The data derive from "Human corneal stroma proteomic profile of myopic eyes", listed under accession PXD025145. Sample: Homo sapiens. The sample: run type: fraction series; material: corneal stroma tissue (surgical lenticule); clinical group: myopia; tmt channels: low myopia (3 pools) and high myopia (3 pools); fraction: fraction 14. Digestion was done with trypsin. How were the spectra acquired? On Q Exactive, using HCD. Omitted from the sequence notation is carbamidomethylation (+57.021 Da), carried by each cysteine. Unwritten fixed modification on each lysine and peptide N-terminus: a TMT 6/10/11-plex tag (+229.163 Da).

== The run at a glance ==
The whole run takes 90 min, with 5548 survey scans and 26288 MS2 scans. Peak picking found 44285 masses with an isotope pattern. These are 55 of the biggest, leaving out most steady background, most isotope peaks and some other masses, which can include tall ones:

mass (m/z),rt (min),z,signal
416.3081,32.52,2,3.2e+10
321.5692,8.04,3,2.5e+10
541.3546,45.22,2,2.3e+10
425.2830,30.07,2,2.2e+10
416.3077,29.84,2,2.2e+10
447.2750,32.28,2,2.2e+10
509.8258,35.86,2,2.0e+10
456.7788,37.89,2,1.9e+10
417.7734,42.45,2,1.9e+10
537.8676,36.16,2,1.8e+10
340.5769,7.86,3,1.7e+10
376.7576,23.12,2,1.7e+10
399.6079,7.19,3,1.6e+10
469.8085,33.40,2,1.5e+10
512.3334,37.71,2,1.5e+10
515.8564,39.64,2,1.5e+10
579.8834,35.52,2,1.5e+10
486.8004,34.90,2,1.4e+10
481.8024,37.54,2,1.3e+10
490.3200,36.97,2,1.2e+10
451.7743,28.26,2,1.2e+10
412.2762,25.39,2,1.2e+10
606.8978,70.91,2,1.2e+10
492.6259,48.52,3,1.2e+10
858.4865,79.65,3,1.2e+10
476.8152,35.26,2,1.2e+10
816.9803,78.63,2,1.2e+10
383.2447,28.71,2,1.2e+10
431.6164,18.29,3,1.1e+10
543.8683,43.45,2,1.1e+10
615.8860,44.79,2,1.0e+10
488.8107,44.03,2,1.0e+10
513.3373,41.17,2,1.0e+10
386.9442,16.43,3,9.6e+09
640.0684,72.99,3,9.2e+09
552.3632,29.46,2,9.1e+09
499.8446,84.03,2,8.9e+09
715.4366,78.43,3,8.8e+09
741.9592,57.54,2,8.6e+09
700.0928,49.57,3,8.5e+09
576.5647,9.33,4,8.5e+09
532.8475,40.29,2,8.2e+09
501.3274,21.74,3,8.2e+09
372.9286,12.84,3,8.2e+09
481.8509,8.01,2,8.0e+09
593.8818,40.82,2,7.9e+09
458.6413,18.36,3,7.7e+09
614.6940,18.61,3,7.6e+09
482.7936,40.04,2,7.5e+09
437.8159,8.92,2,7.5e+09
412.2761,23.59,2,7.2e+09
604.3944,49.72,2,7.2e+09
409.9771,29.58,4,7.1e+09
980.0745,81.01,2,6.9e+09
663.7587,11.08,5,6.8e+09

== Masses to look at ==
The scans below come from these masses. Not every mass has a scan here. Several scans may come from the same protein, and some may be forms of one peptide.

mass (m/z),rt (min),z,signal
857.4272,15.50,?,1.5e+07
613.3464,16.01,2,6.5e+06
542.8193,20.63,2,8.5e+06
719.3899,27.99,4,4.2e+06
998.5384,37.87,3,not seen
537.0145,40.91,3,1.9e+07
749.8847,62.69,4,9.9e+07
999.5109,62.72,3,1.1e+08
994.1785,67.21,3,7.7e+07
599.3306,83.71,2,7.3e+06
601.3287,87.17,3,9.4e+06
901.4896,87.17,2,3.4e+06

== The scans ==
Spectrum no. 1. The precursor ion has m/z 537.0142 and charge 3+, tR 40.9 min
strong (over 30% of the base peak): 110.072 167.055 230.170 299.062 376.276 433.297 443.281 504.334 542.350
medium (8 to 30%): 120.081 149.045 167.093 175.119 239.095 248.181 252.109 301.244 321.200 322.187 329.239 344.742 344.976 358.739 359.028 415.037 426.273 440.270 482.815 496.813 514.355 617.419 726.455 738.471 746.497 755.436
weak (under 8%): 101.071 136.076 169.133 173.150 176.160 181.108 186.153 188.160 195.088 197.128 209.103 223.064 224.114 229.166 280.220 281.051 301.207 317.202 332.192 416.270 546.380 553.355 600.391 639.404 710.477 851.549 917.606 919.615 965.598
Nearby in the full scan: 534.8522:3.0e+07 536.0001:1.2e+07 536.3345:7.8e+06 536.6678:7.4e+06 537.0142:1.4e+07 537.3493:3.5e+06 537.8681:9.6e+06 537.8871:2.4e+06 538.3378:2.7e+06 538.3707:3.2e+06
Potential peptides:
1) KEYLIAGK: high, 99%
Protein: Metalloproteinase inhibitor 2 (TIMP2, P16035)
Ions assigned:
imm. Y 136.076
cleaved tag 230.170
b2²⁺ 358.739
y1 376.276
y2-NH3 416.270
y2 433.297
b3²⁺ 440.270
b4²⁺ 496.813
y3 504.334
b5²⁺ 553.355
y4-NH3 600.391
y4 617.419
Probable co-eluting peptide: VNVPVIGGHAGK/3 at m/z 536.00, with b2 443.281, b3 542.350, b4 639.404, b5 738.471, y6 755.436, b6 851.549, b8 965.598

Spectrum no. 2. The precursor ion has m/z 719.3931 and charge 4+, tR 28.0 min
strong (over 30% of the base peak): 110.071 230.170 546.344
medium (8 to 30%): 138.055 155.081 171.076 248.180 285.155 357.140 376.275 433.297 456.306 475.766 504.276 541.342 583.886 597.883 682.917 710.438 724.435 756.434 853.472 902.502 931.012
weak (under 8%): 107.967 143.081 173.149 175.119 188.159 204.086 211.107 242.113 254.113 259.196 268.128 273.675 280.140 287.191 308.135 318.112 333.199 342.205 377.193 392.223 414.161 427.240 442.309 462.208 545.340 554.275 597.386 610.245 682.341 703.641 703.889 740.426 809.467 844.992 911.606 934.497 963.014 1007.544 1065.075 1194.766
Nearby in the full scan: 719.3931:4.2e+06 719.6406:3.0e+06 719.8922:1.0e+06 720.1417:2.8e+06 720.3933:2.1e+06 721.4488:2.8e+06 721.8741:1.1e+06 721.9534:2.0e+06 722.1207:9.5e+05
Potential peptides:
1) GPLGKP[Oxidation]GLP[Oxidation]GM[Oxidation]P[Oxidation]GADGPP[Oxidation]GHP[Oxidation]GK: medium, 75%
2) another sequence or form: very low, 25%
Protein: Collagen alpha-1(V) chain (COL5A1, P20908), if the peptide is right
Ions assigned:
imm. H 110.071
internal-P[Oxidation]G-CO 143.081
internal-GP 155.081
internal-P[Oxidation]G 171.076
internal-PP[Oxidation] 211.107
cleaved tag 230.170
internal-P[Oxidation]GA 242.113
a1 259.196
internal-GPP[Oxidation] 268.128
y3²⁺ 273.675
b1 287.191
internal-P[Oxidation]GH 308.135
internal-P[Oxidation]GM[Oxidation] 318.112
y4²⁺ 342.205
internal-P[Oxidation]GAD 357.140
y1 376.275
internal-P[Oxidation]GADG 414.161
y6²⁺ 427.240
y2 433.297
b5²⁺ 456.306
y7²⁺ 475.766
y8²⁺ 504.276
b7²⁺ 541.342
y3 546.344
b8²⁺ 597.883
y12²⁺ 682.341
b10²⁺ 682.917
y5 740.426
b11²⁺ 756.434
y6 853.472
b5 911.606
b15²⁺ 934.497
b16²⁺ 963.014
y8 1007.544
b8 1194.766

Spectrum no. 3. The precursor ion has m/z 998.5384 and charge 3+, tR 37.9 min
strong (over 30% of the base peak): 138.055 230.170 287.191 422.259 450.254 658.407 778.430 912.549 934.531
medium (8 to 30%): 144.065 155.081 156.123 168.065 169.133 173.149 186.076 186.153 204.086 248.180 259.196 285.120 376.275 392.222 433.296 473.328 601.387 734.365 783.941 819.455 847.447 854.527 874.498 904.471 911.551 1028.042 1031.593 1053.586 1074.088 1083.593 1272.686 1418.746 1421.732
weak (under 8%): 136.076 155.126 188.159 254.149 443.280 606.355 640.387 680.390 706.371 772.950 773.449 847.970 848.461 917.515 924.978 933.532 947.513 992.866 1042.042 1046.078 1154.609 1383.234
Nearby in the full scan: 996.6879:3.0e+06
Potential peptides:
1) GSSGDPGKPGEAGN[Deamidated]AGVPGQRGAPGK: very low, 35%
2) GSSGDPGKPGEAGNAGVPGQ[Deamidated]RGAPGK: very low, 20%
3) another sequence or form: low, 45%
Protein: Collagen alpha-2(V) chain (COL5A2, P05997), if the peptide is right
Ions assigned for the first candidate:
cleaved tag 230.170
a1 259.196
b1 287.191
y1 376.275
y2 433.296
y4 601.387
y5 658.407
precursor-NH3³⁺ 992.866

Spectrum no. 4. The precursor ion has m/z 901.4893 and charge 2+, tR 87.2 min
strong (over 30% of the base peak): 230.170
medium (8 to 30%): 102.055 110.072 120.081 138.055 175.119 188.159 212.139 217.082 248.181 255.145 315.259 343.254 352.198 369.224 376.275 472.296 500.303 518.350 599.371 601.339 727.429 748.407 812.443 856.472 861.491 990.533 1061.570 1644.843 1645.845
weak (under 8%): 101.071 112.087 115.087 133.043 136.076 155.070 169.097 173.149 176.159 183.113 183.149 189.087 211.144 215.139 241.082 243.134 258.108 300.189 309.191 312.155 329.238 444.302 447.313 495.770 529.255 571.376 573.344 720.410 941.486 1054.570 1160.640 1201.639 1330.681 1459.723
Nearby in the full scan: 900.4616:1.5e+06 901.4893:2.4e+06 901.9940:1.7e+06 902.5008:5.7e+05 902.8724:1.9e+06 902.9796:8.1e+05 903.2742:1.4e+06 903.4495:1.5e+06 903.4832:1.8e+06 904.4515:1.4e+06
Potential peptides:
1) IEEFLEAVLCPPR: high, 99%
Protein: Chloride intracellular channel protein 1 (CLIC1, O00299)
Ions assigned:
imm. E 102.055
imm. R-NH3 112.087
imm. F 120.081
imm. C(cam) 133.043
y1 175.119
cleaved tag 230.170
y2-NH3 255.145
a1 315.259
b1 343.254
y3-NH3 352.198
y3 369.224
a2 444.302
b2 472.296
y4 529.255
a3 573.344
b3 601.339
a4 720.410
b4 748.407
y7 812.443
b5 861.491
y8 941.486
b6 990.533
y9 1054.570
b7 1061.570
b8 1160.640
y10 1201.639
y11 1330.681
y12 1459.723

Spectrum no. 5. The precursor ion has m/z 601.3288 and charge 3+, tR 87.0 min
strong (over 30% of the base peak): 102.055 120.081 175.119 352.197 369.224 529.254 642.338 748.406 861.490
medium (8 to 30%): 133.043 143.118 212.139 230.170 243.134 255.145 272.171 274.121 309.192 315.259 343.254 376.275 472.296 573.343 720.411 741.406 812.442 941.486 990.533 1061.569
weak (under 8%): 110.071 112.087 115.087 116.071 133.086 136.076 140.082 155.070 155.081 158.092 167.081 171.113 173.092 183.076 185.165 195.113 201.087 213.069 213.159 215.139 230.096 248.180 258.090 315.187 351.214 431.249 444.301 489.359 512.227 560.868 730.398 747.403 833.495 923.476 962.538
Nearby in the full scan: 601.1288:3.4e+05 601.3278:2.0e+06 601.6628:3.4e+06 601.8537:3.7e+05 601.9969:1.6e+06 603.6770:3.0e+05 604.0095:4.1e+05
Same neutral mass as scan 4, at another charge and at about the same time. Recurring here: scan 4's b5, b6, b7, y1, y3, y4, y7 and y8.
Potential peptides:
1) IEEFLEAVLCPPR: high, 99%
Protein: Chloride intracellular channel protein 1 (CLIC1, O00299)
Ions assigned:
imm. E 102.055
imm. R-NH3 112.087
imm. F 120.081
imm. C(cam) 133.043
internal-AV-CO 143.118
y1-NH3 158.092
internal-AV 171.113
internal-EA-CO 173.092
y1 175.119
internal-EA-H2O 183.076
internal-VL-CO 185.165
internal-PP 195.113
internal-EA 201.087
internal-VL 213.159
internal-LE-CO 215.139
internal-CP-CO 230.096
cleaved tag 230.170
internal-LE 243.134
y2-NH3 255.145
internal-CP 258.090
y2 272.171
internal-LC 274.121
a1 315.259
b1 343.254
y3-H2O 351.214
y3-NH3 352.197
y3 369.224
a2 444.301
b2 472.296
y4-NH3 512.227
y4 529.254
a3 573.343
y5 642.338
a4 720.411
b4-H2O 730.398
y6 741.406
b4 748.406
y7 812.442
a5 833.495
b5 861.490
y8-H2O 923.476
y8 941.486
a6 962.538
b6 990.533
b7 1061.569

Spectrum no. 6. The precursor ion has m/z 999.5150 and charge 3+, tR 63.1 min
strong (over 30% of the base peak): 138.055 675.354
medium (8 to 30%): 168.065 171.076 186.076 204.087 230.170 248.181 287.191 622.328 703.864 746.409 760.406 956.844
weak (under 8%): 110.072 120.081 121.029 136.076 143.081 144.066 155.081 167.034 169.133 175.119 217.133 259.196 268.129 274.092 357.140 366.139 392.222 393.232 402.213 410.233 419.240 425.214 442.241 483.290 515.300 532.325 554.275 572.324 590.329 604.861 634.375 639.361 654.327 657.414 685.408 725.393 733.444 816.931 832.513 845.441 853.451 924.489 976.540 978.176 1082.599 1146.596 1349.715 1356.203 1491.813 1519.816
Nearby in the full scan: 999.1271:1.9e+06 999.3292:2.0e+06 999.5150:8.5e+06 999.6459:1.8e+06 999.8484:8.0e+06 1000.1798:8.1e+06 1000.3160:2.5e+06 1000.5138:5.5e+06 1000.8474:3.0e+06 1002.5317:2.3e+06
Potential peptides:
1) GPP[Oxidation]GRP[Oxidation]GLP[Oxidation]GADGLP[Oxidation]GPP[Oxidation]GTM[Oxidation]LM[Oxidation]LPFR: very low, 20%
2) GPP[Oxidation]GRP[Oxidation]GLP[Oxidation]GADGLP[Oxidation]GP[Oxidation]P[Oxidation]GTM[Oxidation]LMLPFR: very low, 10%
3) GPP[Oxidation]GRP[Oxidation]GLP[Oxidation]GADGLP[Oxidation]GP[Oxidation]P[Oxidation]GTMLM[Oxidation]LPFR: very low, 5%
4) another sequence or form: medium, 65%
Protein: Collagen alpha-1(V) chain (COL5A1, P20908) (or a close relative), if the peptide is right
Ions assigned for the first candidate:
imm. F 120.081
y1 175.119
cleaved tag 230.170
a1 259.196
internal-PP[Oxidation]G 268.129
b1 287.191
internal-P[Oxidation]GAD 357.140
y3-NH3 402.213
y3 419.240
y4-NH3 515.300
y4 532.325
y11-CH4SO²⁺ 622.328
y11²⁺ 654.327
b12²⁺ 675.354
b13²⁺ 703.864
b14²⁺ 760.406
b15²⁺ 816.931
b16²⁺ 845.441
b8-NH3 976.540
precursor-CH4SO³⁺ 978.176
y10-CH4SO 1146.596
a14 1491.813
b14 1519.816

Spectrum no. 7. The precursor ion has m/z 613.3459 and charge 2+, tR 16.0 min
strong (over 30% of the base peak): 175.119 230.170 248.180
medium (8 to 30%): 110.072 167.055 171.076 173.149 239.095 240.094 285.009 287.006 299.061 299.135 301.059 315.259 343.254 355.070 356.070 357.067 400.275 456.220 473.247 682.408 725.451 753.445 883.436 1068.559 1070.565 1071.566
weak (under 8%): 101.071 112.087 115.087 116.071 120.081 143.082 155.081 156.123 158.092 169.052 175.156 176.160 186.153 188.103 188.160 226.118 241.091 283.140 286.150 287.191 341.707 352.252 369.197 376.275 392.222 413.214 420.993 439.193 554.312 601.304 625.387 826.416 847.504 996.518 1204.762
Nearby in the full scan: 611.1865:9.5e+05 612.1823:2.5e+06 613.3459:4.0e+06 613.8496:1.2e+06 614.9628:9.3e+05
Potential peptides:
1) LGPQGAP[Oxidation]GQR: medium, 75%
2) another sequence or form: very low, 25%
Protein: Collagen alpha-2(V) chain (COL5A2, P05997), if the peptide is right
Ions assigned:
imm. Q 101.071
imm. R-NH3 112.087
y1-NH3 158.092
y1 175.119
cleaved tag 230.170
internal-GPQ 283.140
y2-NH3 286.150
internal-P[Oxidation]GQ 299.135
a1 315.259
b1 343.254
b2 400.275
y4-NH3 456.220
y4 473.247
y6 601.304
b4 625.387
b5 682.408
a6 725.451
b6 753.445
y8 826.416
y9 883.436

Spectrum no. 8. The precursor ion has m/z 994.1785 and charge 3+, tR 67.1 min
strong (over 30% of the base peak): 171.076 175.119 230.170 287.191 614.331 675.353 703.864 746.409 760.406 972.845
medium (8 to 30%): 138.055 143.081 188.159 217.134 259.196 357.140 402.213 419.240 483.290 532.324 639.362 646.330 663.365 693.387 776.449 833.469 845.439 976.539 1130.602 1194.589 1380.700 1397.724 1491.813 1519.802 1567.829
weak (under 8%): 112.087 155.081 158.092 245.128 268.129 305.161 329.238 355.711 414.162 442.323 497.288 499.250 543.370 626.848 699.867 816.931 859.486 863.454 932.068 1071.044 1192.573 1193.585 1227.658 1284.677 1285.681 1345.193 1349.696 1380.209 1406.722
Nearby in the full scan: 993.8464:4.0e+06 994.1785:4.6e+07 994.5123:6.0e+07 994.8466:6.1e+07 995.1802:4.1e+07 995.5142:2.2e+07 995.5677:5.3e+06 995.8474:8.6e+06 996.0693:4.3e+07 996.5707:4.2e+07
Potential peptides:
1) GPP[Oxidation]GRP[Oxidation]GLP[Oxidation]GADGLP[Oxidation]GPP[Oxidation]GTM[Oxidation]LMLPFR: low, 55%
2) another sequence or form: low, 45%
Protein: Collagen alpha-1(V) chain (COL5A1, P20908) (or a close relative), if the peptide is right
Ions assigned:
imm. R-NH3 112.087
internal-P[Oxidation]G-CO 143.081
internal-GP 155.081
y1-NH3 158.092
internal-P[Oxidation]G 171.076
y1 175.119
internal-PF-CO 217.134
cleaved tag 230.170
internal-PF 245.128
a1 259.196
internal-PP[Oxidation]G 268.129
b1 287.191
y2-NH3 305.161
b5²⁺ 355.711
internal-P[Oxidation]GAD 357.140
y3-NH3 402.213
internal-P[Oxidation]GADG 414.162
y3 419.240
b3 497.288
y4 532.324
y11-CH4SO²⁺ 614.331
y11²⁺ 646.330
y5 663.365
b12²⁺ 675.353
b5-NH3 693.387
b13²⁺ 703.864
b14²⁺ 760.406
y6 776.449
b15²⁺ 816.931
b16²⁺ 845.439
y7-CH4SO 859.486
b7-NH3 863.454
precursor-CH4SO³⁺ 972.845
b8-NH3 976.539
y10-CH4SO 1130.602
y10 1194.589
y11-CH4SO 1227.658
y12-CH4SO 1284.677
y12-CH4SO M+1 1285.681
b12 1349.696
y13-CH4SO 1397.724
b13 1406.722
a14 1491.813
b14 1519.802
y15-CH4SO 1567.829

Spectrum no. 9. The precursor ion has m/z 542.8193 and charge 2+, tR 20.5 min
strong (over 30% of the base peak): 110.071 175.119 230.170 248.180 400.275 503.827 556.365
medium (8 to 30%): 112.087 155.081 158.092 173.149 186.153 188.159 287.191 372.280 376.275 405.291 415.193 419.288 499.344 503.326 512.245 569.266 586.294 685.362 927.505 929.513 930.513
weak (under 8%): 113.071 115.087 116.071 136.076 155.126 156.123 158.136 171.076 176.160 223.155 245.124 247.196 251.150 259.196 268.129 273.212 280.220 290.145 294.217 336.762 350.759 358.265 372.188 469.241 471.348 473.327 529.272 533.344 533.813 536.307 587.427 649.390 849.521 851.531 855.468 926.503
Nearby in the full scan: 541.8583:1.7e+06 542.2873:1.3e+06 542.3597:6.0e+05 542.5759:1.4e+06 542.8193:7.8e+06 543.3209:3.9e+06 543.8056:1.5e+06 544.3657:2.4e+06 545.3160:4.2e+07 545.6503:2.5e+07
Potential peptides:
1) GLVGPP[Oxidation]GSR: medium, 70%
2) another sequence or form: very low, 30%
Protein: Collagen alpha-2(V) chain (COL5A2, P05997), if the peptide is right
Ions assigned:
imm. R-NH3 112.087
y1-NH3 158.092
y1 175.119
cleaved tag 230.170
y2-NH3 245.124
a1 259.196
internal-GPP[Oxidation] 268.129
b1 287.191
a2 372.280
b2 400.275
y4-NH3 415.193
a3 471.348
b3 499.344
y5-NH3 512.245
y5 529.272
precursor-H2O²⁺ 533.813
b4 556.365
y6-NH3 569.266
y6 586.294
y7 685.362

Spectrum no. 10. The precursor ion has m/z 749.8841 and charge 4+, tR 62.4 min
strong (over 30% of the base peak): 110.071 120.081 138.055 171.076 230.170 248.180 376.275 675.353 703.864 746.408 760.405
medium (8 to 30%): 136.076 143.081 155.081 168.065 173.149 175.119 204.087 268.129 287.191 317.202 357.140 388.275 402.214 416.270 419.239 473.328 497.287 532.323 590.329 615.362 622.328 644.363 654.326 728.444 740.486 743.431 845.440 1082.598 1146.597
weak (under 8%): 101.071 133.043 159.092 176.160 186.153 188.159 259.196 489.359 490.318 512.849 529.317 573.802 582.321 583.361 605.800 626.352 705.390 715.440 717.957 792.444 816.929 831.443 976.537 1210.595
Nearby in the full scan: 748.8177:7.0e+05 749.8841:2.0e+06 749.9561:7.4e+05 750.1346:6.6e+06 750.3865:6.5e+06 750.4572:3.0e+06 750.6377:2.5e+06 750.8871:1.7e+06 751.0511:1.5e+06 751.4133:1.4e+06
Potential peptides:
1) GPP[Oxidation]GRP[Oxidation]GLP[Oxidation]GADGLP[Oxidation]GPP[Oxidation]GTM[Oxidation]LM[Oxidation]LPFR: very low, 30%
2) GP[Oxidation]P[Oxidation]GRPGLP[Oxidation]GADGLP[Oxidation]GPP[Oxidation]GTM[Oxidation]LM[Oxidation]LPFR: very low, 10%
3) another sequence or form: low, 60%
Protein: Collagen alpha-1(V) chain (COL5A1, P20908) (or a close relative), if the peptide is right
Ions assigned for the first candidate:
imm. F 120.081
y1 175.119
cleaved tag 230.170
a1 259.196
internal-PP[Oxidation]G 268.129
b1 287.191
internal-P[Oxidation]GAD 357.140
y3-NH3 402.214
y3 419.239
b3 497.287
y4 532.323
y10-CH4SO²⁺ 573.802
b10²⁺ 582.321
y10²⁺ 605.800
y5-CH4SO 615.362
y11-CH4SO²⁺ 622.328
y11²⁺ 654.326
b12²⁺ 675.353
b13²⁺ 703.864
y6-CH4SO 728.444
b14²⁺ 760.405
y6 792.444
b15²⁺ 816.929
b16²⁺ 845.440
b8-NH3 976.537
y10-CH4SO 1146.597
y10 1210.595

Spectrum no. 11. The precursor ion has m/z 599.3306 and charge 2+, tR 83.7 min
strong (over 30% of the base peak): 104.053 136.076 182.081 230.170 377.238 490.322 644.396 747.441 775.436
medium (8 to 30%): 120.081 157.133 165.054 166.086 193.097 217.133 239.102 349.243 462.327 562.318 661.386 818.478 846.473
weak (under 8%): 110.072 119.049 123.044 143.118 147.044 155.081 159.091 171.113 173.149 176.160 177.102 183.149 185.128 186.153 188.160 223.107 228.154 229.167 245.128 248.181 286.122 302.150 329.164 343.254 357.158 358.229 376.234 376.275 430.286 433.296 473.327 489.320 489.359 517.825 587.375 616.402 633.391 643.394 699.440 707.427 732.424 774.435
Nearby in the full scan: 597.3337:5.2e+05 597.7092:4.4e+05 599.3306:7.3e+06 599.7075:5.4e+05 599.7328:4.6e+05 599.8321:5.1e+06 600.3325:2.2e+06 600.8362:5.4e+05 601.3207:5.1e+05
Potential peptides:
1) FLPGMAIGY: high, 99%
Protein: Spermidine synthase (SRM, P19623)
Ions assigned:
imm. M 104.053
imm. F 120.081
imm. Y 136.076
internal-IG-CO 143.118
internal-PG 155.081
internal-AI-CO 157.133
internal-IG 171.113
y1 182.081
internal-AI 185.128
cleaved tag 230.170
y2 239.102
internal-PGM 286.122
a1 349.243
internal-PGMA 357.158
b1 377.238
a2 462.327
b2 490.322
b3 587.375
a4 616.402
b4 644.396
a5 747.441
b5 775.436
a6 818.478
b6 846.473

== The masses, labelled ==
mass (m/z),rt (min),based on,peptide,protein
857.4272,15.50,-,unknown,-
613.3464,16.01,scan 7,LGPQGAP[Oxidation]GQR (uncertain),"COL5A2, if the peptide is right"
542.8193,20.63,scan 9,GLVGPP[Oxidation]GSR (uncertain),"COL5A2, if the peptide is right"
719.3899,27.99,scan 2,GPLGKP[Oxidation]GLP[Oxidation]GM[Oxidation]P[Oxidation]GADGPP[Oxidation]GHP[Oxidation]GK (uncertain),"COL5A1, if the peptide is right"
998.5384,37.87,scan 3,GSSGDPGKPGEAGN[Deamidated]AGVPGQRGAPGK (only a guess),"COL5A2, if the peptide is right"
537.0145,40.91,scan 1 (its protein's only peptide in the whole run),KEYLIAGK,TIMP2 (rests on one peptide)
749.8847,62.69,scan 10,GPP[Oxidation]GRP[Oxidation]GLP[Oxidation]GADGLP[Oxidation]GPP[Oxidation]GTM[Oxidation]LM[Oxidation]LPFR (only a guess),"COL5A1 (or a close relative), if the peptide is right"
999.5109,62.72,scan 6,GPP[Oxidation]GRP[Oxidation]GLP[Oxidation]GADGLP[Oxidation]GPP[Oxidation]GTM[Oxidation]LM[Oxidation]LPFR (only a guess),"COL5A1 (or a close relative), if the peptide is right"
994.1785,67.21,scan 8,GPP[Oxidation]GRP[Oxidation]GLP[Oxidation]GADGLP[Oxidation]GPP[Oxidation]GTM[Oxidation]LMLPFR (uncertain),"COL5A1 (or a close relative), if the peptide is right"
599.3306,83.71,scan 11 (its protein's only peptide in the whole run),FLPGMAIGY,SRM (rests on one peptide)
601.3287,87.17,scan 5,IEEFLEAVLCPPR,CLIC1
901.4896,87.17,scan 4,IEEFLEAVLCPPR,CLIC1